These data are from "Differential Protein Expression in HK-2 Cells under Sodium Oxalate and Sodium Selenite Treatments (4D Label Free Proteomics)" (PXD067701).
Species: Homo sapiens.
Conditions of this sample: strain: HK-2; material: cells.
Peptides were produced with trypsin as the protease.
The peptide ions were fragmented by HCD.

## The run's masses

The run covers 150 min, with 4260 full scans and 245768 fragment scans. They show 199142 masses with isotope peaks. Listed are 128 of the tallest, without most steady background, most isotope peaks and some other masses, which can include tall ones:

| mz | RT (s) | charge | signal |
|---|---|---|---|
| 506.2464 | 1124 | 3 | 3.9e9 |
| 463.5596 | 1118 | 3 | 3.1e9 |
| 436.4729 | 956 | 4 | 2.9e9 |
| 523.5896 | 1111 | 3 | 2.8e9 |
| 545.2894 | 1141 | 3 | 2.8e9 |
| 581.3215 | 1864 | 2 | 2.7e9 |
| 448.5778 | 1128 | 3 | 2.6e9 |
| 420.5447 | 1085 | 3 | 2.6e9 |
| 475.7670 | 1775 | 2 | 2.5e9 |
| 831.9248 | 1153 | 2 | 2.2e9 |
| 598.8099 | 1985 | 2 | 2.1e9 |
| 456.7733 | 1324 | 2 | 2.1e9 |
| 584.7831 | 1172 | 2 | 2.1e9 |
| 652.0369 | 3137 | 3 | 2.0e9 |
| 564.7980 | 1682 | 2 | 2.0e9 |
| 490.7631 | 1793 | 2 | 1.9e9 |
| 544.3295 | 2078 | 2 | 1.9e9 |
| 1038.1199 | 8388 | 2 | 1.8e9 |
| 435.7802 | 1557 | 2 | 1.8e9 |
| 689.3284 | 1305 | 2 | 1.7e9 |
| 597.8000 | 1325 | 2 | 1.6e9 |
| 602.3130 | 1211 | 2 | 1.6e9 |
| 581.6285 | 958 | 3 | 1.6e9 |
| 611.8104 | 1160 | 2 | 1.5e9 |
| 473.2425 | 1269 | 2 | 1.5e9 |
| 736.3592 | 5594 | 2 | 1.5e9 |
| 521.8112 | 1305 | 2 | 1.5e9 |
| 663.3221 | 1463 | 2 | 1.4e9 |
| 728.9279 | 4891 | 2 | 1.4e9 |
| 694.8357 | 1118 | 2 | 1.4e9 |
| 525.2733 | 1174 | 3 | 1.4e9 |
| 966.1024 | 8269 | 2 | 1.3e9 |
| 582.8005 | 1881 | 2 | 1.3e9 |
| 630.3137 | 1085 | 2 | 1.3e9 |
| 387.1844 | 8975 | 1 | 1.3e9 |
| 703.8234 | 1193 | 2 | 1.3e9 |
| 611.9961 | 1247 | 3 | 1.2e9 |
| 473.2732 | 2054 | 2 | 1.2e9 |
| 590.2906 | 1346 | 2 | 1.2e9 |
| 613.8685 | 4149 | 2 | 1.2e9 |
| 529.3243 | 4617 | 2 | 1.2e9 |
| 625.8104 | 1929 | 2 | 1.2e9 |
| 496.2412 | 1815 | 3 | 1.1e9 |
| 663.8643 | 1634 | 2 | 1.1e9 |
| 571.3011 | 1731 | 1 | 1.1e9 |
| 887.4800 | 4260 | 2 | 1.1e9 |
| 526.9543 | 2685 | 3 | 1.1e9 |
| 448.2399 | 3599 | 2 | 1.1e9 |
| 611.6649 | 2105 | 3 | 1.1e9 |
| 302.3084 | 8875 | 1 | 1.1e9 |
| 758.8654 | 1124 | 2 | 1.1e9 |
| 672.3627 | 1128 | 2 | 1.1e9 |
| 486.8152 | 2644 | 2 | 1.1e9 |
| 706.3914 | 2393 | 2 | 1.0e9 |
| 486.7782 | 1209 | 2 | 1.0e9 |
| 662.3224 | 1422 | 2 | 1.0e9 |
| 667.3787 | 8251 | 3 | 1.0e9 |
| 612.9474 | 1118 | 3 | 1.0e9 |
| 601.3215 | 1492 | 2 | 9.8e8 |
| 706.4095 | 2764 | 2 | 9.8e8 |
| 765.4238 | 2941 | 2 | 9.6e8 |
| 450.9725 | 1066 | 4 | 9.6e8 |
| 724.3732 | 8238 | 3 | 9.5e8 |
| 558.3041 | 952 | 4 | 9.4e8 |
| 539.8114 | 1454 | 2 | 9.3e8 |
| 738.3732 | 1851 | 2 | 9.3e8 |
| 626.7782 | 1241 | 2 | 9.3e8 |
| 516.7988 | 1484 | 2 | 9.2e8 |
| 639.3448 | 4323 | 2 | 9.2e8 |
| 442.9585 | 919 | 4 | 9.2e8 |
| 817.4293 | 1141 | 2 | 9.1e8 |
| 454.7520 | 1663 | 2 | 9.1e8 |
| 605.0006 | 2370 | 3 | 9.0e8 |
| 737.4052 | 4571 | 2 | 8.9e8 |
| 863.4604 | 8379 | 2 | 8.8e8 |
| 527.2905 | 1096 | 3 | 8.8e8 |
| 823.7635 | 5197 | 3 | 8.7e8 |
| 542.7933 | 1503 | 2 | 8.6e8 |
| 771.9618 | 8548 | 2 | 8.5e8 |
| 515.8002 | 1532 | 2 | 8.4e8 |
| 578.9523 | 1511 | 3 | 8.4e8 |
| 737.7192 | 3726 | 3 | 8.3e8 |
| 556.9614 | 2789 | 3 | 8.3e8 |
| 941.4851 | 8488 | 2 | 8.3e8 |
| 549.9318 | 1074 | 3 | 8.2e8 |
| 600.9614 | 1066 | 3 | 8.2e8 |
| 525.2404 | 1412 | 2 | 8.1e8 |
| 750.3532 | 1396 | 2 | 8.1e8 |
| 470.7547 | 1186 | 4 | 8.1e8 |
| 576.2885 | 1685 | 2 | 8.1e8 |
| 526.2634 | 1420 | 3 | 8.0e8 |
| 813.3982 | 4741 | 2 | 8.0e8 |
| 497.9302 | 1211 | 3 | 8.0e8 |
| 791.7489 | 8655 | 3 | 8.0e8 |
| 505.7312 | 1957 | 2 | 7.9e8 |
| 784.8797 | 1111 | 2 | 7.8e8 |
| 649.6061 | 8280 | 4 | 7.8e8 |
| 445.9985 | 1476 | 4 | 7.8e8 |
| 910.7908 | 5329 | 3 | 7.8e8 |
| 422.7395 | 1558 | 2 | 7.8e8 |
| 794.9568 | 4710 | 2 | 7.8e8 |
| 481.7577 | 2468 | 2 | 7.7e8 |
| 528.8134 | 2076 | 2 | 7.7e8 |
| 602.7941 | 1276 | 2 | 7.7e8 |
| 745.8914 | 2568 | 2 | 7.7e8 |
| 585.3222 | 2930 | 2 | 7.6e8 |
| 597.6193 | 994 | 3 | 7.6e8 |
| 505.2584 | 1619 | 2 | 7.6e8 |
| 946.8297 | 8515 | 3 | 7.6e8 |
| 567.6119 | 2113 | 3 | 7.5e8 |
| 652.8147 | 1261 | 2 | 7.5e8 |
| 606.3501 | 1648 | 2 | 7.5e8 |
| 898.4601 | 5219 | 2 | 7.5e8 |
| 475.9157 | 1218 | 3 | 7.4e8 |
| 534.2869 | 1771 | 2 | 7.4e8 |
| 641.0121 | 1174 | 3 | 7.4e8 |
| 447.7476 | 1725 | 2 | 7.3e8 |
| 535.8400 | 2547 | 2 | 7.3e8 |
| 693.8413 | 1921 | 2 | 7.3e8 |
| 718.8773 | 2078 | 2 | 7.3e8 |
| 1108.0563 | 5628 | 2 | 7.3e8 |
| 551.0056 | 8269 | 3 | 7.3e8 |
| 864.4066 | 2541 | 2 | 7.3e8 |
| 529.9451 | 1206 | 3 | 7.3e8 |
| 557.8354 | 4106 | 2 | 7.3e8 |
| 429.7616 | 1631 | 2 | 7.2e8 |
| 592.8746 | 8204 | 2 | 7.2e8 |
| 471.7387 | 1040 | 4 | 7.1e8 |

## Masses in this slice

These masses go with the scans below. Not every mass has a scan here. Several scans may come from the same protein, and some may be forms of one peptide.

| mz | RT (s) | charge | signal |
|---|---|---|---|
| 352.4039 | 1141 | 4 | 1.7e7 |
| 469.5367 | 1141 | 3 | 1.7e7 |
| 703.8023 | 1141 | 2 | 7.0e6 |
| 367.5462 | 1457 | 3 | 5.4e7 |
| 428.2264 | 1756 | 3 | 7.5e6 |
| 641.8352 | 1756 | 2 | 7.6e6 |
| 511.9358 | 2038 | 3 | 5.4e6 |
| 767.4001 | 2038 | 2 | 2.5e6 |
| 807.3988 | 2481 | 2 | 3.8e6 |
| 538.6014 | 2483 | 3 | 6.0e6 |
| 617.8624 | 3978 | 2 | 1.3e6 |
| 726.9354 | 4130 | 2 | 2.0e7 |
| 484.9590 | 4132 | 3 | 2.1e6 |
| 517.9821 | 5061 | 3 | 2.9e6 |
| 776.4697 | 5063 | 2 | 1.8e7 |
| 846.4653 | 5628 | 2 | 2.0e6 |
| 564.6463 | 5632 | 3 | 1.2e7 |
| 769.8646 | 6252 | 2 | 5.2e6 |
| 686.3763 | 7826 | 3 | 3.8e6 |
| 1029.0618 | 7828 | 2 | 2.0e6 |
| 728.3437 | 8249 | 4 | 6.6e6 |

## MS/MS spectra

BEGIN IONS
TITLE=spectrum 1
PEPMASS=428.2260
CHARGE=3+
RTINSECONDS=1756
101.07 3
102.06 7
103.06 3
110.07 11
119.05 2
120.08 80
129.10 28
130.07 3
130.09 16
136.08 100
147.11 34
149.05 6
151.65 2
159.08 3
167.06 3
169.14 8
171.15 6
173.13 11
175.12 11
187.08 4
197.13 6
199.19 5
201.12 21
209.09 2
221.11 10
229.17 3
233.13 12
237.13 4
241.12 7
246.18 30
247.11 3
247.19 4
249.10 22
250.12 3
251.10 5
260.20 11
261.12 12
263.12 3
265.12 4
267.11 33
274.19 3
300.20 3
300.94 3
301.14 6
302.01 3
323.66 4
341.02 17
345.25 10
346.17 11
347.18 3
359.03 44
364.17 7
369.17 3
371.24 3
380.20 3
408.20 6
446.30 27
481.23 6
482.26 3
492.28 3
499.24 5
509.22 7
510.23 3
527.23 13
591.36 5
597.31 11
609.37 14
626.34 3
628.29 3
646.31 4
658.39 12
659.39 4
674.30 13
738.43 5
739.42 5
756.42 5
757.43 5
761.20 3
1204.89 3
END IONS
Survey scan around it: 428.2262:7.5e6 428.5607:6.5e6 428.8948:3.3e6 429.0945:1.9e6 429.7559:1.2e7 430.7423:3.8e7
Interpreted peaks: y1+ +K = 147.11; y2+ +V = 246.18; y3+ +V = 345.25; y3++ = 173.13; y4+ +T = 446.30; y5+ +Y = 609.37; y6+ +F = 756.42; b2+ +EH = 267.11; b3+ +P = 364.17; b4+ +Y = 527.23; b5+ +F = 674.30; y1-H2O+ = 129.10; y1-NH3+ = 130.09; y5-H2O+ = 591.36; y6-H2O+ = 738.43; y6-NH3+ = 739.42; b2-H2O+ = 249.10; b4-H2O+ = 509.22; b8-H2O++ = 510.23; a1+ = 102.06; a4+ = 499.24; a5+ = 646.31; internal TV = 201.12; internal PY-CO = 233.13; internal YT-CO = 237.13; internal PY = 261.12; internal YT = 265.12; internal PYF = 408.20; imm(H) = 110.07; imm(F) = 120.08; imm(Y) = 136.08
Rank 1: EHPYFYTVVK [secure, 99%]

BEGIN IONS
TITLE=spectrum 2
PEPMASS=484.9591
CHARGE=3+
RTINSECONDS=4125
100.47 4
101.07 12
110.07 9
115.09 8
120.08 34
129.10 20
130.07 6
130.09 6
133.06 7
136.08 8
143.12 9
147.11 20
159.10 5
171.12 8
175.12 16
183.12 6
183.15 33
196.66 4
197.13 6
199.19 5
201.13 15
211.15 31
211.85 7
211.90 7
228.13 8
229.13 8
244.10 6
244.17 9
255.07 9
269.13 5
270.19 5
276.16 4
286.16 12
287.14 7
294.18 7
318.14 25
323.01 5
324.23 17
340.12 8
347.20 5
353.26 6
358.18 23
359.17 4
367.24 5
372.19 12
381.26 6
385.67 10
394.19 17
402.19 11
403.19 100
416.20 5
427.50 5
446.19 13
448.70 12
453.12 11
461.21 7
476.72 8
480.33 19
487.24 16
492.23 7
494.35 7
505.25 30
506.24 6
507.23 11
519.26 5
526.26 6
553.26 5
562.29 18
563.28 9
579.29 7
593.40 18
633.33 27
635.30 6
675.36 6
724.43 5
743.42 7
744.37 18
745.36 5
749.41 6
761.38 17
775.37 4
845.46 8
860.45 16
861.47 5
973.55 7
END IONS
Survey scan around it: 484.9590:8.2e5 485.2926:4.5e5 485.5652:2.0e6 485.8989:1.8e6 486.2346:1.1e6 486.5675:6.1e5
Interpreted peaks: y1+ +K = 147.11; y2+ +E = 276.16; y3+ +A = 347.20; y5+ +SQ = 562.29; y6+ +A = 633.33; y7+ +Q = 761.38; y8+ +V = 860.45; y9+ +I = 973.55; b2+ +LG = 171.12; b3+ +V = 270.19; b4+ +P = 367.24; b5+ +I = 480.33; b6+ +I = 593.40; y1-H2O+ = 129.10; y1-NH3+ = 130.09; y2-NH3++ = 130.07; y4-H2O++ = 229.13; y7-NH3+ = 744.37; y7-H2O++ = 372.19; a2+ = 143.12; internal PII = 324.23; internal ASQA = 358.18; imm(Q) = 101.07
Rank 1: LGVPIIVQASQAEK [secure, 99%]

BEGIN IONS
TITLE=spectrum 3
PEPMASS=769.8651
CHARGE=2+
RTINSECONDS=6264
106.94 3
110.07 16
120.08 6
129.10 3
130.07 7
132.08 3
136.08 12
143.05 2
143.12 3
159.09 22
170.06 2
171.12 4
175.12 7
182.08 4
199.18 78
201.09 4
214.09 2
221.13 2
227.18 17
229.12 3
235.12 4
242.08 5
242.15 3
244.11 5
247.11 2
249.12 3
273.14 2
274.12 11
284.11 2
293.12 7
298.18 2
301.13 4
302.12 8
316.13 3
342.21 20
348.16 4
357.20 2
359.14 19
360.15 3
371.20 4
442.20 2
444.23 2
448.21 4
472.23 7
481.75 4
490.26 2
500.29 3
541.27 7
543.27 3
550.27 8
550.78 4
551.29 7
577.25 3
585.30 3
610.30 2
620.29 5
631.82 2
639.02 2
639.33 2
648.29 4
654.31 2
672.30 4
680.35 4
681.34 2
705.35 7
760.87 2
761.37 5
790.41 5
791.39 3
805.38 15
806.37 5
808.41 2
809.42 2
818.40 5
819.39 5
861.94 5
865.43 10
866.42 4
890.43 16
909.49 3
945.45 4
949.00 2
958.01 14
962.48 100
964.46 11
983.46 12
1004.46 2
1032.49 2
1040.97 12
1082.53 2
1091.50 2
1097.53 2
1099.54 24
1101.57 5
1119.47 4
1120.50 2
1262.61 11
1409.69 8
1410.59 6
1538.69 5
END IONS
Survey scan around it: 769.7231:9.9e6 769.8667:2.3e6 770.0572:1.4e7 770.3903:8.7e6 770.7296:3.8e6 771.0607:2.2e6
Interpreted peaks: y1+ +R = 175.12; y4+ +YNV = 551.29; y5+ +E = 680.35; y7+ +GQ = 865.43; y8+ +P = 962.48; y8++ = 481.75; y9+ +H = 1099.54; y10+ +Y = 1262.61; y11++ +F = 705.35; b4+ = 577.25; y8-NH3+ = 945.45; y9-H2O++ = 541.27; a2+ = 249.12; internal FYH = 448.21; imm(H) = 110.07; imm(F) = 120.08; imm(Y) = 136.08
Rank 1: EFYHPGQEYNVR [secure, 99%]

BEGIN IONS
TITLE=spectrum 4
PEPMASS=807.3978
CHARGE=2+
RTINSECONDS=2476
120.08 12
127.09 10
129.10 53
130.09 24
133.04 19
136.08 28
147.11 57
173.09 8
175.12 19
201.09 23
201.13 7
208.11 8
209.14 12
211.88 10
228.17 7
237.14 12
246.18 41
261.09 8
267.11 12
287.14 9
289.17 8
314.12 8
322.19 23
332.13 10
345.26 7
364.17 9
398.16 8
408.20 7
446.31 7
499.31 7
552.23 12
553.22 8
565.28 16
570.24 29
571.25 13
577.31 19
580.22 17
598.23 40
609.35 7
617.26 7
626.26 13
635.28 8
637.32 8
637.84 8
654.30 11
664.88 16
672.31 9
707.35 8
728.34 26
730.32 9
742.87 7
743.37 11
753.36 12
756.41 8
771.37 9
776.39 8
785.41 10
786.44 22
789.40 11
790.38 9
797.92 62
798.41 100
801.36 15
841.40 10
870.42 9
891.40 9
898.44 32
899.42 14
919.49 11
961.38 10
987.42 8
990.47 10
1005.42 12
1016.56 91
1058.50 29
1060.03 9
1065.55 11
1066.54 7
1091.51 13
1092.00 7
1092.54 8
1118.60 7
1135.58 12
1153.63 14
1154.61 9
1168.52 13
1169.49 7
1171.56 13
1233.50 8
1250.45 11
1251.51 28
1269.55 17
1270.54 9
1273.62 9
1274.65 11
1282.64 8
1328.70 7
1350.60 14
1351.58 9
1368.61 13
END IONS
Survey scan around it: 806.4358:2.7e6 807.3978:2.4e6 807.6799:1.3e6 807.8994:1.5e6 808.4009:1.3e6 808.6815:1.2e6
Compared with scan 1, this peptide measures about 331.12 Da heavier. The peaks in common include that scan's y1+, y2+, y3+ and y4+. Shifted by that mass: that scan's b2+ to 598.23 (b5+ here), b5+ to 1005.42 (b8+ here).
Interpreted peaks: y1+ +K = 147.11; y2+ +V = 246.18; y3+ +V = 345.26; y4+ +T = 446.31; y5+ +Y = 609.35; y7+ +YF = 919.49; y8+ +P = 1016.56; y9+ +H = 1153.63; y9++ = 577.31; y10+ +E = 1282.64; y11++ +M = 707.35; y12++ +A = 742.87; b2+ +EA = 201.09; b3+ +M = 332.13; b5+ +EH = 598.23; b8+ +PYF = 1005.42; b10+ +YT = 1269.55; b10++ = 635.28; b11+ +V = 1368.61; y1-H2O+ = 129.10; y1-NH3+ = 130.09; y2-H2O+ = 228.17; y9-H2O+ = 1135.58; b3-H2O+ = 314.12; b5-H2O+ = 580.22; b8-H2O+ = 987.42; b10-H2O+ = 1251.51; b10-H2O++ = 626.26; b11-H2O+ = 1350.60; a2+ = 173.09; a5+ = 570.24; internal PYFYT = 672.31; internal PYFYTV = 771.37; imm(F) = 120.08; imm(Y) = 136.08; y12++ M+1 = 743.37
Rank 1: EAMEHPYFYTVVK [secure, 99%]

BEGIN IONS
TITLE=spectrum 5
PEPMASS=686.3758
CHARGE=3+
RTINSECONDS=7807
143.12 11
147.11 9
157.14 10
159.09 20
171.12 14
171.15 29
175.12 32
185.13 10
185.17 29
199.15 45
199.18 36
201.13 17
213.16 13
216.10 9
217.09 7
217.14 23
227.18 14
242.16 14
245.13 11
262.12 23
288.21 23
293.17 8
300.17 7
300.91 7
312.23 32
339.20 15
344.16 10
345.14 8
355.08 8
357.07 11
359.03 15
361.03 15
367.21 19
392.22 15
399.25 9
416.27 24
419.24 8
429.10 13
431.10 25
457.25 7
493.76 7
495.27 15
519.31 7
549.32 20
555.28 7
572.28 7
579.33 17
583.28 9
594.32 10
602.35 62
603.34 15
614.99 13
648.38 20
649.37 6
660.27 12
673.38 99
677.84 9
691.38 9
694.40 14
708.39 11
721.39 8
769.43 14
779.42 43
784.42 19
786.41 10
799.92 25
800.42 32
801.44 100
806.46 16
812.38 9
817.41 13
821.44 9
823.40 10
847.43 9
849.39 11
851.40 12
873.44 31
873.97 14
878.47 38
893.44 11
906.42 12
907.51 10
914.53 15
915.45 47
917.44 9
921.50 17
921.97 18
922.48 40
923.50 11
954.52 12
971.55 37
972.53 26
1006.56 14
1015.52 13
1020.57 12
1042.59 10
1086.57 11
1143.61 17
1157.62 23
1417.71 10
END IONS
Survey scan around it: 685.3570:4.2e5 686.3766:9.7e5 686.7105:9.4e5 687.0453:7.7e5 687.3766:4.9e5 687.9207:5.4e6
Interpreted peaks: y1+ +R = 175.12; y2+ +L = 288.21; y3+ +Q = 416.27; y4+ +W = 602.35; y5+ +A = 673.38; y6+ +Q = 801.44; y7+ +L = 914.53; y8+ +G = 971.55; y9+ +A = 1042.59; y10+ +D = 1157.62; y12+ +EM = 1417.71; y15++ +LSQ = 873.44; b2+ +VV = 199.15; b3+ +L = 312.23; b9+ = 1015.52; b10+ +A = 1086.57; y4-NH3++ = 293.17; y6-NH3+ = 784.42; y8-NH3+ = 954.52; a2+ = 171.15; internal SQE = 345.14; imm(W) = 159.09
Rank 1: VVLLSQEMDAGLQAWQLR [secure, 99%]

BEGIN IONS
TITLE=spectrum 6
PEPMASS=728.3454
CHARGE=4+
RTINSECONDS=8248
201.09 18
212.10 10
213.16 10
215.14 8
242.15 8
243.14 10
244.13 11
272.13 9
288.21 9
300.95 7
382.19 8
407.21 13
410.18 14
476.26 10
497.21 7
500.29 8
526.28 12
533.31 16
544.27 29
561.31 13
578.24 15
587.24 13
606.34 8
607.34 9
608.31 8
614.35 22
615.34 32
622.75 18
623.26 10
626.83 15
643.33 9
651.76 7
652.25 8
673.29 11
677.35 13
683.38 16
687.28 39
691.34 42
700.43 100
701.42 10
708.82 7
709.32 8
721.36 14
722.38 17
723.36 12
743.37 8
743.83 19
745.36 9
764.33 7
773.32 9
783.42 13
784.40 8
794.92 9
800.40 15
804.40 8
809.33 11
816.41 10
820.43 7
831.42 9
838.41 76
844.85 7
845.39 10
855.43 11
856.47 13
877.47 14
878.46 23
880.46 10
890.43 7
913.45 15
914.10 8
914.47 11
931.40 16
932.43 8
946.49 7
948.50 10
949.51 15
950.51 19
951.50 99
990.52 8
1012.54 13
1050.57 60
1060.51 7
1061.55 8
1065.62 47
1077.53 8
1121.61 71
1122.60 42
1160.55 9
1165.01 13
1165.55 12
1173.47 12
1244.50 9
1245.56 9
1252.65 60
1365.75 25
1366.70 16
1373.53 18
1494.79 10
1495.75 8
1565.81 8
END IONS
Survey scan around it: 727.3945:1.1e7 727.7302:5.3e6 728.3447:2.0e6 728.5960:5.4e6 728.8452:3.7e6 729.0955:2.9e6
Interpreted peaks: y3+ +TMR = 407.21; y4+ +H = 544.27; y5+ +F = 691.34; y6+ +F = 838.41; y7+ +L = 951.50; y7++ = 476.26; y8+ +V = 1050.57; y9+ +A = 1121.61; y9++ = 561.31; y10+ +M = 1252.65; y10++ = 626.83; y11+ +I = 1365.75; y11++ = 683.38; y12+ +E = 1494.79; y13+ +A = 1565.81; y13++ = 783.42; b3+ +TAA = 244.13; b14++ = 673.29; b16++ +AE = 773.32; internal AAE = 272.13
Rank 1: TAAGSGHPTSC[Carbamidomethyl]C[Carbamidomethyl]SAAEIMAVLFFHTMR [probable, 90%]

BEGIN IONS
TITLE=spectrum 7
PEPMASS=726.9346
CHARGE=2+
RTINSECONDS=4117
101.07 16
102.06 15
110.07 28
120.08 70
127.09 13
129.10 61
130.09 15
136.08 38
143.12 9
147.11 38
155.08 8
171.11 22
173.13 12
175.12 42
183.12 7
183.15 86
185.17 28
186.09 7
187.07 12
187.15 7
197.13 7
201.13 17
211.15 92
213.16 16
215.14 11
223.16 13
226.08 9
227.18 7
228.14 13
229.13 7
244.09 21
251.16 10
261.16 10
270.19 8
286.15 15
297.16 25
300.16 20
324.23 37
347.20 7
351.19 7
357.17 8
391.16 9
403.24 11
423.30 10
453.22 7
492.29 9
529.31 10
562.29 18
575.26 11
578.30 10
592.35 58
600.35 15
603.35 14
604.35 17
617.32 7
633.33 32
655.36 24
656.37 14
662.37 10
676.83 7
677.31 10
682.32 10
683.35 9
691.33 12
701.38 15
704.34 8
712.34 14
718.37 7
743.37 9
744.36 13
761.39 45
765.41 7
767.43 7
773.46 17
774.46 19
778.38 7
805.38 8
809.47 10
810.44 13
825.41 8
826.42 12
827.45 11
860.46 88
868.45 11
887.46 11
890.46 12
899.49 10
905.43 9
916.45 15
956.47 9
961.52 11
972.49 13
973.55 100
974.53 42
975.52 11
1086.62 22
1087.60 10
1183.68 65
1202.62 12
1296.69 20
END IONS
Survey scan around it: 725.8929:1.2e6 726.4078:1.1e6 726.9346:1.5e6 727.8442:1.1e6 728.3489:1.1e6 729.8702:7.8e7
The same neutral mass as scan 2, at another charge and at about the same time. Shared peaks include scan 2's b3+, y1+, y3+, y5+, y6+, y7+, y8+ and y9+.
Interpreted peaks: y1+ +K = 147.11; y3+ +AE = 347.20; y5+ +SQ = 562.29; y6+ +A = 633.33; y7+ +Q = 761.39; y8+ +V = 860.46; y9+ +I = 973.55; y10+ +I = 1086.62; y11+ +P = 1183.68; y11++ = 592.35; b2+ +LG = 171.11; b3+ +V = 270.19; y1-H2O+ = 129.10; y1-NH3+ = 130.09; y7-H2O+ = 743.37; y7-NH3+ = 744.36; a2+ = 143.12; internal PII = 324.23; internal VPII = 423.30; imm(Q) = 101.07; imm(E) = 102.06
Rank 1: LGVPIIVQASQAEK [secure, 99%]

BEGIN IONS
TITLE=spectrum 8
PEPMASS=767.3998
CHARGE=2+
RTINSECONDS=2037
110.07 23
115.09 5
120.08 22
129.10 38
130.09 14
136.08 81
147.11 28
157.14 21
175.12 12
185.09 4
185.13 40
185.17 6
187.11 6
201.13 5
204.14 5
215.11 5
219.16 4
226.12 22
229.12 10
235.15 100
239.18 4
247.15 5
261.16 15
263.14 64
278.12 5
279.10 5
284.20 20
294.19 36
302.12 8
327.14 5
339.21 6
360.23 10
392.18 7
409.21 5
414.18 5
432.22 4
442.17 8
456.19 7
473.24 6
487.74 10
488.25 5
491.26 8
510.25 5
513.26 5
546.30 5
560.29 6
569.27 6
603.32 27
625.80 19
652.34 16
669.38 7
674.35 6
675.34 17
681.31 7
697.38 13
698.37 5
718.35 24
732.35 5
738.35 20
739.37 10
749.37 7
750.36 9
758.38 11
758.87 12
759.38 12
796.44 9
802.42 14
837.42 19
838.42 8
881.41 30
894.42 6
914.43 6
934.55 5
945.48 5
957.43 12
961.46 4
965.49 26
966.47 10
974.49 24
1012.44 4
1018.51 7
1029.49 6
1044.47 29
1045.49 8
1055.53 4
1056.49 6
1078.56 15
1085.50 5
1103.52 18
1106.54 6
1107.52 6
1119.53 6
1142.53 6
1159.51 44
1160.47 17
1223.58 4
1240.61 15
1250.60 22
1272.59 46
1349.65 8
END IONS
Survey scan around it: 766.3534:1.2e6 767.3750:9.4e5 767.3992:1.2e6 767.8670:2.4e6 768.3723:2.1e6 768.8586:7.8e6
Interpreted peaks: y1+ +K = 147.11; y2+ +F = 294.19; y3+ +D = 409.21; y4+ +T = 510.25; y6+ +NN = 738.35; y7+ +V = 837.42; y8+ +H = 974.49; y8++ = 487.74; y9+ +E = 1103.52; y10+ +F = 1250.60; y10++ = 625.80; y11+ +V = 1349.65; y11++ = 675.34; b2+ +AL = 185.13; b3+ +V = 284.20; b6+ +FEH = 697.38; b7+ +V = 796.44; b11+ = 1240.61; y1-H2O+ = 129.10; y1-NH3+ = 130.09; y3-NH3+ = 392.18; y9-H2O+ = 1085.50; b11-NH3+ = 1223.58; a2+ = 157.14; a6+ = 669.38; precursor-NH3++ = 758.87; internal LVF = 360.23; internal FEH = 414.18; imm(H) = 110.07; imm(F) = 120.08; precursor-NH3++ M+1 = 759.38
Rank 1: ALVFEHVNNTDFK [secure, 99%]

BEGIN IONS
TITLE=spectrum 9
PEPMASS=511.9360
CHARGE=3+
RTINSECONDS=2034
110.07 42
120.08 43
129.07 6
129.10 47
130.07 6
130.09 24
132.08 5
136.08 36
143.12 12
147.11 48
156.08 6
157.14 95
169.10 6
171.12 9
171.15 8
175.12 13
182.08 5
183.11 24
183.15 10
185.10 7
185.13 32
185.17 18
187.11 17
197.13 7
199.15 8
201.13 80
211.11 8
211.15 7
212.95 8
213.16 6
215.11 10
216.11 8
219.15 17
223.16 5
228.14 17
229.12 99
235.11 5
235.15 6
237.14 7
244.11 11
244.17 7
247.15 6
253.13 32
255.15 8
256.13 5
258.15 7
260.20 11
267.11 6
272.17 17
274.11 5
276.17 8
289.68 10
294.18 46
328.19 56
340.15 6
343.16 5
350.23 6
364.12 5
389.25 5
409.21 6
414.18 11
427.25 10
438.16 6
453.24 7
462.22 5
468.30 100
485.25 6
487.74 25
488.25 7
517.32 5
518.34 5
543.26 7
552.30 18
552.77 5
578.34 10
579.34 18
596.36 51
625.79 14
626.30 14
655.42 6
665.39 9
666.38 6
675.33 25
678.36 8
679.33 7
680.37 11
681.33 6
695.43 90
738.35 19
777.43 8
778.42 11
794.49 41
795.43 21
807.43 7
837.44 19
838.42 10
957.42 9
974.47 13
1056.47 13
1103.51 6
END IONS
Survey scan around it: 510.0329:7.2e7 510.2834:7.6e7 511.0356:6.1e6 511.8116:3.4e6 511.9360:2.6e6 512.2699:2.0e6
Same neutral mass as scan 8, at another charge and at about the same time. Recurring here: scan 8's y2+, y3+, y6+, y8+, y8++, y9+, y10++ and y11++.
Interpreted peaks: y1+ +K = 147.11; y2+ +F = 294.18; y3+ +D = 409.21; y6+ +NNT = 738.35; y8+ +HV = 974.47; y8++ = 487.74; y9+ +E = 1103.51; y10++ +F = 625.79; y11++ +V = 675.33; y12+++ +L = 488.25; b2+ +AL = 185.13; y1-H2O+ = 129.10; y1-NH3+ = 130.09; y9-H2O++ = 543.26; b7-H2O+ = 778.42; a2+ = 157.14; internal FEH = 414.18; imm(H) = 110.07; imm(F) = 120.08
Rank 1: ALVFEHVNNTDFK [secure, 99%]

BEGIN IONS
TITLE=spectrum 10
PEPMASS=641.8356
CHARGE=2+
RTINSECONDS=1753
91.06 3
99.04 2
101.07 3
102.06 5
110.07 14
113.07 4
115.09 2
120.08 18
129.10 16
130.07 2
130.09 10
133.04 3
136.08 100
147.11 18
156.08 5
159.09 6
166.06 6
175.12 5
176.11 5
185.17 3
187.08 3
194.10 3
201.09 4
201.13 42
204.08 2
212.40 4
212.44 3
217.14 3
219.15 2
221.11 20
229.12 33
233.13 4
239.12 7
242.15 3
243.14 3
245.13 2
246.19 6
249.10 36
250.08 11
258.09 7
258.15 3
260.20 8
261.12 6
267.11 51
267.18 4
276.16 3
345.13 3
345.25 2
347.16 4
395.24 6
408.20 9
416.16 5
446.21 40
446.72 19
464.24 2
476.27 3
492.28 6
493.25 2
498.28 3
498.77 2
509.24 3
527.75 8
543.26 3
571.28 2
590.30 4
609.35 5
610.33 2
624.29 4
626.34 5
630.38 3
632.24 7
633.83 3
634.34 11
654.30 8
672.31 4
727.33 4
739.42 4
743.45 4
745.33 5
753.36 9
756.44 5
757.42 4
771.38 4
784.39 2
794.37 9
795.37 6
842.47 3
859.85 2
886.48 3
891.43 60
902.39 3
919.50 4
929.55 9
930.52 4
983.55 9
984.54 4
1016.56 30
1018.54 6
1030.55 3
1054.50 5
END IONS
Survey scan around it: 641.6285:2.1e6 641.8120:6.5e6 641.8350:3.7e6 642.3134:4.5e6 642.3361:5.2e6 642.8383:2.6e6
The same neutral mass as scan 1, in a different charge state and at about the same time. Recurring here: scan 1's b2+, y1+, y2+ and y3+.
Interpreted peaks: y1+ +K = 147.11; y2+ +V = 246.19; y3+ +V = 345.25; y6+ +FYT = 756.44; y7+ +Y = 919.50; y8+ +P = 1016.56; b2+ +EH = 267.11; y1-H2O+ = 129.10; y1-NH3+ = 130.09; y6-NH3+ = 739.42; b2-H2O+ = 249.10; a1+ = 102.06; a2+ = 239.12; internal PYF = 408.20; internal PYFYT = 672.31; internal PYFYTV = 771.38; imm(H) = 110.07; imm(F) = 120.08; imm(Y) = 136.08
Rank 1: EHPYFYTVVK [secure, 99%]

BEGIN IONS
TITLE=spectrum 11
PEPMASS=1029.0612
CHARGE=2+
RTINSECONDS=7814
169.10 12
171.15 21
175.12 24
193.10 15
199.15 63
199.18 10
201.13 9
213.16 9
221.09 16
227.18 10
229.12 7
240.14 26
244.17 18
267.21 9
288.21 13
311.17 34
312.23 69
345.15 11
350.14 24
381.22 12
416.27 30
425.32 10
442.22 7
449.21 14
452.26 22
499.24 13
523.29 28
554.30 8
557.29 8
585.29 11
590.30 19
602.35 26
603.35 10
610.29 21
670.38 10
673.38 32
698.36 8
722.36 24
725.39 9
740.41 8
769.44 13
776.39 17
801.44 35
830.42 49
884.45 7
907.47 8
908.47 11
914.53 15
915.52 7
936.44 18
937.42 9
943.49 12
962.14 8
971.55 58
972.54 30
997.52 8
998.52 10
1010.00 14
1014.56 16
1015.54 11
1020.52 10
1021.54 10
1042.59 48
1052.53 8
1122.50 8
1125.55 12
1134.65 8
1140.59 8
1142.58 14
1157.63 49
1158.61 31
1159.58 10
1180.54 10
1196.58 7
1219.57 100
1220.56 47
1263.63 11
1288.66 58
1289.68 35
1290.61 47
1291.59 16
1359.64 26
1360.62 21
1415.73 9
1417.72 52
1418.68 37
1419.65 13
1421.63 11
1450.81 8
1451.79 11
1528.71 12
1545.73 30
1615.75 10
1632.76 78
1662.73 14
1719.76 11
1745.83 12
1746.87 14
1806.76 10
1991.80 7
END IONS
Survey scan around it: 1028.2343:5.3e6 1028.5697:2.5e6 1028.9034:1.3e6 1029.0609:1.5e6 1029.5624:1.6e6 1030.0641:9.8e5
Same neutral mass as scan 5, at another charge and at about the same time. Recurring here: that scan's y4+, y5+, y6+, y7+, y8+, y9+, y10+ and y12+.
Interpreted peaks: y1+ +R = 175.12; y2+ +L = 288.21; y3+ +Q = 416.27; y4+ +W = 602.35; y5+ +A = 673.38; y6+ +Q = 801.44; y7+ +L = 914.53; y8+ +G = 971.55; y9+ +A = 1042.59; y10+ +D = 1157.63; y11+ +M = 1288.66; y12+ +E = 1417.72; b2+ +VV = 199.15; b3+ +L = 312.23; b4+ +L = 425.32; b9+ = 1015.54; y10-NH3+ = 1140.59; b9-H2O+ = 997.52; a2+ = 171.15
Rank 1: VVLLSQEMDAGLQAWQLR [secure, 99%]

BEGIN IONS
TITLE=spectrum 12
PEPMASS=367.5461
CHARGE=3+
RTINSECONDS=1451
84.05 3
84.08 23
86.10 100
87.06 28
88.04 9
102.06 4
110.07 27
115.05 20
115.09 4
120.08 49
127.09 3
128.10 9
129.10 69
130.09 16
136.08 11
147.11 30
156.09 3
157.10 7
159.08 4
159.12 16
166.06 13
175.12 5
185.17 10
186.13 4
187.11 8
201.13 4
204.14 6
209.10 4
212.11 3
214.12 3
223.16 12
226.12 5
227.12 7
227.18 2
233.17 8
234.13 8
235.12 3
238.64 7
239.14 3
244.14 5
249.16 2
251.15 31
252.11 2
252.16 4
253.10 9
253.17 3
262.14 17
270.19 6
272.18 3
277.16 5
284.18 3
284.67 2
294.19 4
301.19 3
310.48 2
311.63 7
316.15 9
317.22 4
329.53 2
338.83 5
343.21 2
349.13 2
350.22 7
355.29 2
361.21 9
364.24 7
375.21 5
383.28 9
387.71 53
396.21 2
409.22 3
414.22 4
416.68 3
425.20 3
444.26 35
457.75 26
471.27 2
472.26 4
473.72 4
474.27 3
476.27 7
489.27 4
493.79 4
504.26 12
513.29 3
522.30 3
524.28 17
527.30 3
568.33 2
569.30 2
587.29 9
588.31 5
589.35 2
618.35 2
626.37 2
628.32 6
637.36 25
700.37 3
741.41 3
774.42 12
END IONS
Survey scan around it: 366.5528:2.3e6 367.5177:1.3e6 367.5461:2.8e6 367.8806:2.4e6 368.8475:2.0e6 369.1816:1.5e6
Interpreted peaks: y1+ +K = 147.11; y2+ +D = 262.14; y3+ +V = 361.21; y4+ +Y = 524.28; y5+ +I = 637.36; y6+ +H = 774.42; y6++ = 387.71; y7++ +I = 444.26; y8++ +V = 493.79; y9++ +G = 522.30; b2+ +GG = 115.05; b3+ +V = 214.12; y1-H2O+ = 129.10; y1-NH3+ = 130.09; y2-H2O+ = 244.14; a2+ = 87.06; a3+ = 186.13; internal GV = 157.10; internal IH-CO = 223.16; internal IY-CO = 249.16; internal IH = 251.15; internal IY = 277.16; internal VIH = 350.22; internal IHI = 364.24; internal HIY = 414.22; internal HIYV = 513.29; internal IHIY = 527.30; imm(K-NH3) = 84.08; imm(L/I) = 86.10; imm(D) = 88.04; imm(H) = 110.07; imm(Y) = 136.08
Rank 1: GGVIHIYVDK [secure, 99%]

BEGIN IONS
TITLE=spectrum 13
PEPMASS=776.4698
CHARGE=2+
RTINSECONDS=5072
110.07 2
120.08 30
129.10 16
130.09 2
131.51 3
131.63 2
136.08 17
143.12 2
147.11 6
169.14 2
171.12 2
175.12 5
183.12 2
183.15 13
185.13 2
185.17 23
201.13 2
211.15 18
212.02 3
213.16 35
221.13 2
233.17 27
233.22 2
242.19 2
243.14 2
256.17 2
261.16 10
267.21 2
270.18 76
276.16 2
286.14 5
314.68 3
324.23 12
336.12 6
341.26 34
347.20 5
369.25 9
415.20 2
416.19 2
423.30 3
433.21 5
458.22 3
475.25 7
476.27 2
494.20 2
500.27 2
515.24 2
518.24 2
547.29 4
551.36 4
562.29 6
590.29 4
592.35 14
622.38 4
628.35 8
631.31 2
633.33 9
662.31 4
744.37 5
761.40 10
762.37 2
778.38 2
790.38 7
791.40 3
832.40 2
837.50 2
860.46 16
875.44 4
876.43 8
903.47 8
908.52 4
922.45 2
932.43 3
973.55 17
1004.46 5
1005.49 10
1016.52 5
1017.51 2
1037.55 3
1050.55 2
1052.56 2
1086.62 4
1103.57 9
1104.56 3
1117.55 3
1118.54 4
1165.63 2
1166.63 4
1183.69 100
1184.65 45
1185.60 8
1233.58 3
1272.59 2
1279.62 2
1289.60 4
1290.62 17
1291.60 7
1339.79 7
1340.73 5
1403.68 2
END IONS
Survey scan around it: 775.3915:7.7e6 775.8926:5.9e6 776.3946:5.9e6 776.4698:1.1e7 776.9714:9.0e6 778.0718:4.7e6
Relative to scan 2, this peptide measures about 99.07 Da heavier. The peaks in common include that scan's y1+, y2+, y3+, y5+, y6+, y7+, y8+ and y9+. Shifted by that mass: that scan's b2+ to 270.18 (b3+ here), b3+ to 369.25 (b4+ here).
Interpreted peaks: y1+ +K = 147.11; y2+ +E = 276.16; y3+ +A = 347.20; y4+ +Q = 475.25; y5+ +S = 562.29; y6+ +A = 633.33; y7+ +Q = 761.40; y8+ +V = 860.46; y9+ +I = 973.55; y10+ +I = 1086.62; y11+ +P = 1183.69; y11++ = 592.35; y13+ +GV = 1339.79; b2+ +VL = 213.16; b3+ +G = 270.18; b4+ +V = 369.25; y1-H2O+ = 129.10; y1-NH3+ = 130.09; y4-NH3+ = 458.22; y7-NH3+ = 744.37; a2+ = 185.17; a3+ = 242.19; a4+ = 341.26; internal LG-CO = 143.12; internal LG = 171.12; internal PI-CO = 183.15; internal PI = 211.15; internal PII = 324.23; internal QASQ = 415.20; internal SQAE = 416.19; internal VPII = 423.30; internal PIIVQ = 551.36
Rank 1: VLGVPIIVQASQAEK [secure, 99%]

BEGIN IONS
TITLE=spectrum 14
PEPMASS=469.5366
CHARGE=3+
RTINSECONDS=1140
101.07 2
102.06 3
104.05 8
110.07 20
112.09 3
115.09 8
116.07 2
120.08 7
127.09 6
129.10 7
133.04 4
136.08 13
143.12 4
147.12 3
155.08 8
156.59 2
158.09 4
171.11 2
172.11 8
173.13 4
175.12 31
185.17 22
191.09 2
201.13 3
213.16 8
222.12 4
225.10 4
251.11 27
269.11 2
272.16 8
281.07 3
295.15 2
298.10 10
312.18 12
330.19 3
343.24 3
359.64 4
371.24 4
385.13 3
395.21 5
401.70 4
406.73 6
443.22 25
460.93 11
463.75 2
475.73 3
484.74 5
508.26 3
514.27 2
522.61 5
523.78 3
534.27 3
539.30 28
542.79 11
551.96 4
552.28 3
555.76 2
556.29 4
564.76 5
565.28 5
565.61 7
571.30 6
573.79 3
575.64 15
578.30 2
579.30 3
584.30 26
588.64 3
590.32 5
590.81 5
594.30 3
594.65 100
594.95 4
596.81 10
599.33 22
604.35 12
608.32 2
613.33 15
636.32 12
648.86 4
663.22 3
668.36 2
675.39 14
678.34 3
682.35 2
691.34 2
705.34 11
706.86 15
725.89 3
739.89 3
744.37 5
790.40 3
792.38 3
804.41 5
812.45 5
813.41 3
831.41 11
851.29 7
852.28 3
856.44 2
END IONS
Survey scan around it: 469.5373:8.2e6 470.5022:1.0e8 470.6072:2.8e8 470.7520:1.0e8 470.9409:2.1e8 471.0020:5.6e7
Interpreted peaks: y1+ +R = 175.12; y2+ +H = 312.18; y2++ = 156.59; y3+ +M = 443.22; y3++ = 222.12; y5+ +GI = 613.33; y6+ +M = 744.37; y7+ +S = 831.41; y8++ +H = 484.74; y9++ +C[Carbamidomethyl] = 564.76; b7+ = 851.29; y1-NH3+ = 158.09; y2-NH3+ = 295.15; y8-H2O++ = 475.73; a2+ = 251.11; imm(M) = 104.05; imm(H) = 110.07; imm(R-NH3) = 112.09; imm(C(cam)) = 133.04; imm(Y) = 136.08
Rank 1: DYC[Carbamidomethyl]HSMGIMHR [secure, 99%]

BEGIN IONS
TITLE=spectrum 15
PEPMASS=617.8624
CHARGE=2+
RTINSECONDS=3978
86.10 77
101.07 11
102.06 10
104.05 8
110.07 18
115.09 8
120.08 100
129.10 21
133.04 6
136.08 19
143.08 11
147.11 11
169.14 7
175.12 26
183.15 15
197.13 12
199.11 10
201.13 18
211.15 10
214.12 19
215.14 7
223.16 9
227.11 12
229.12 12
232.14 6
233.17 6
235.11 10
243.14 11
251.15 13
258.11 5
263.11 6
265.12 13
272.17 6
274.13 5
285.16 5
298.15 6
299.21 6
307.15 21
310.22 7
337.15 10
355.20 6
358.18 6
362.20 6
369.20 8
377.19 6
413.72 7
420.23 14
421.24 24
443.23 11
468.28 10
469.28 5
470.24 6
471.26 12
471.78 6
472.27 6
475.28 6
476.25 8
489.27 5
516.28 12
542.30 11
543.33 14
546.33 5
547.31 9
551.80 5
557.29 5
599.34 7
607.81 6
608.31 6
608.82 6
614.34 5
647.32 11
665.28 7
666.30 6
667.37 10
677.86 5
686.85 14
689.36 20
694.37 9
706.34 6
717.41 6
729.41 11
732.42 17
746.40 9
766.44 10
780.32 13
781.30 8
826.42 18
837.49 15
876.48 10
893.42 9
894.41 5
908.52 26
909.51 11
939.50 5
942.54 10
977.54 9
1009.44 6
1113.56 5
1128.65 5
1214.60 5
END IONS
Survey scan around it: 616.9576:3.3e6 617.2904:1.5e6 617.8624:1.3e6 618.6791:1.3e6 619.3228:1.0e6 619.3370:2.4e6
Interpreted peaks: y1+ +R = 175.12; y2+ +G = 232.14; y3+ +H = 369.20; y6+ +NAL = 667.37; y7+ +V = 766.44; y8+ +A = 837.49; y9+ +A = 908.52; b2+ +AA = 143.08; b3+ +A = 214.12; b6+ +IAA = 469.28; a2+ = 115.09; imm(L/I) = 86.10; imm(H) = 110.07
Rank 1: AAAIAAVNALHGR [probable, 95%]

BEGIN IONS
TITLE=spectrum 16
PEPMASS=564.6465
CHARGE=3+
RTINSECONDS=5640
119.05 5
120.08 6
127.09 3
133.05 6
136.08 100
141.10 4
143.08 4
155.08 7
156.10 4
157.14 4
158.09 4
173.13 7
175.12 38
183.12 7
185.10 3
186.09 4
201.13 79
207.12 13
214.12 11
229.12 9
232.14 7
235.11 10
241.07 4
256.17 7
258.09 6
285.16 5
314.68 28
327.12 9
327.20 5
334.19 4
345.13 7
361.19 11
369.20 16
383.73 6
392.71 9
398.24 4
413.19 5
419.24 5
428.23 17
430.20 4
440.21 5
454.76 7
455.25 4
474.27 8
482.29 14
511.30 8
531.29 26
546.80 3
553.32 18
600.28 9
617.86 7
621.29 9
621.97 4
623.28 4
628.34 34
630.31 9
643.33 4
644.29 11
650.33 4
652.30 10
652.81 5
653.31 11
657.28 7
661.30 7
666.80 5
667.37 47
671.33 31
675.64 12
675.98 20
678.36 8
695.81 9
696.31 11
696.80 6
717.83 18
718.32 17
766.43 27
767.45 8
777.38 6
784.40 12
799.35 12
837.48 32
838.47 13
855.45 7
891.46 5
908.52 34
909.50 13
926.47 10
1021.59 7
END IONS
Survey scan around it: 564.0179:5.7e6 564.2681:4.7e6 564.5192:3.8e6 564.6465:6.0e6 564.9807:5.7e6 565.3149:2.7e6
Relative to scan 15, the neutral mass is about 457.21 Da heavier. The peaks in common include scan 15's y1+, y2+, y3+, y6+, y7+, y8+ and y9+. Shifted by that mass: scan 15's b2+ to 600.28 (b6+ here), b3+ to 671.33 (b7+ here), b6+ to 926.47 (b10+ here).
Interpreted peaks: y1+ +R = 175.12; y2+ +G = 232.14; y3+ +H = 369.20; y4+ +L = 482.29; y5+ +A = 553.32; y6+ +N = 667.37; y6++ = 334.19; y7+ +V = 766.43; y7++ = 383.73; y8+ +A = 837.48; y8++ = 419.24; y9+ +A = 908.52; y9++ = 454.76; y10+ +I = 1021.59; y10++ = 511.30; y13++ +AAA = 617.86; b2+ +C[Carbamidomethyl]P = 258.09; b3+ +S = 345.13; b6+ +IAA = 600.28; b7+ +A = 671.33; b8+ +I = 784.40; b9+ +A = 855.45; b10+ +A = 926.47; y1-NH3+ = 158.09; y6-NH3+ = 650.33; b3-H2O+ = 327.12; b4-H2O+ = 440.21; b7-H2O+ = 653.31; a1+ = 133.05; a7+ = 643.33; internal AAA = 214.12; internal IAA = 256.17; internal AVN = 285.16; internal VNAL = 398.24
Rank 1: C[Carbamidomethyl]PSIAAAIAAVNALHGR [secure, 99%]

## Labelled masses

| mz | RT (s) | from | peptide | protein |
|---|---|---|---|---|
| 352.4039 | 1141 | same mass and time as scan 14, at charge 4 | DYC[Carbamidomethyl]HSMGIMHR | CSNK2A1 (or a close relative) |
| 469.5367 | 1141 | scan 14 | DYC[Carbamidomethyl]HSMGIMHR | CSNK2A1 (or a close relative) |
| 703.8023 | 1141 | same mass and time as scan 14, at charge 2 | DYC[Carbamidomethyl]HSMGIMHR | CSNK2A1 (or a close relative) |
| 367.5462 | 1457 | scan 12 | GGVIHIYVDK | RBM39 |
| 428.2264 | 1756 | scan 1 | EHPYFYTVVK | CSNK2A1 (or a close relative) |
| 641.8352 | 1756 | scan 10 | EHPYFYTVVK | CSNK2A1 (or a close relative) |
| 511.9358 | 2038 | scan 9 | ALVFEHVNNTDFK | CSNK2A1 (or a close relative) |
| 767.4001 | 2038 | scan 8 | ALVFEHVNNTDFK | CSNK2A1 (or a close relative) |
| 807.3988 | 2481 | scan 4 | EAMEHPYFYTVVK | CSNK2A1 (or a close relative) |
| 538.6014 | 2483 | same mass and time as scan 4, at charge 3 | EAMEHPYFYTVVK | CSNK2A1 (or a close relative) |
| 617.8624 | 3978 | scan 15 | AAAIAAVNALHGR | RBM39 |
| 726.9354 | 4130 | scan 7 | LGVPIIVQASQAEK | RBM39 (or a close relative) |
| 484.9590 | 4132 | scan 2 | LGVPIIVQASQAEK | RBM39 (or a close relative) |
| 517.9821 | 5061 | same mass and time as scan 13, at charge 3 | VLGVPIIVQASQAEK | RBM39 |
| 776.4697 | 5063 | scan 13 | VLGVPIIVQASQAEK | RBM39 |
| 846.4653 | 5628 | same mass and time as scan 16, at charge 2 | C[Carbamidomethyl]PSIAAAIAAVNALHGR | RBM39 |
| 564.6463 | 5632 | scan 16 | C[Carbamidomethyl]PSIAAAIAAVNALHGR | RBM39 |
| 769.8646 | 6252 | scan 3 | EFYHPGQEYNVR | CSNK2A1 (or a close relative) |
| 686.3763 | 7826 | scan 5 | VVLLSQEMDAGLQAWQLR | MRPL52 |
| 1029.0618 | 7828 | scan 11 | VVLLSQEMDAGLQAWQLR | MRPL52 |
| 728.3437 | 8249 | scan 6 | TAAGSGHPTSC[Carbamidomethyl]C[Carbamidomethyl]SAAEIMAVLFFHTMR | TKT |

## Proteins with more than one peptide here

- Scans 1, 3, 4, 8, 9, 10 and 14: 5 peptides of Casein kinase II subunit alpha (CSNK2A1, P68400). These scans cover residues 110-122, 145-155, 180-191 and 317-329 of its 391 residues. Each could also come from a close relative.
- Scans 2, 7, 12, 13, 15 and 16: 5 peptides of RNA-binding protein 39 (RBM39, Q14498). These scans cover residues 218-232, 458-467 and 478-494 of its 530 residues. 1 of the peptides could also come from a close relative.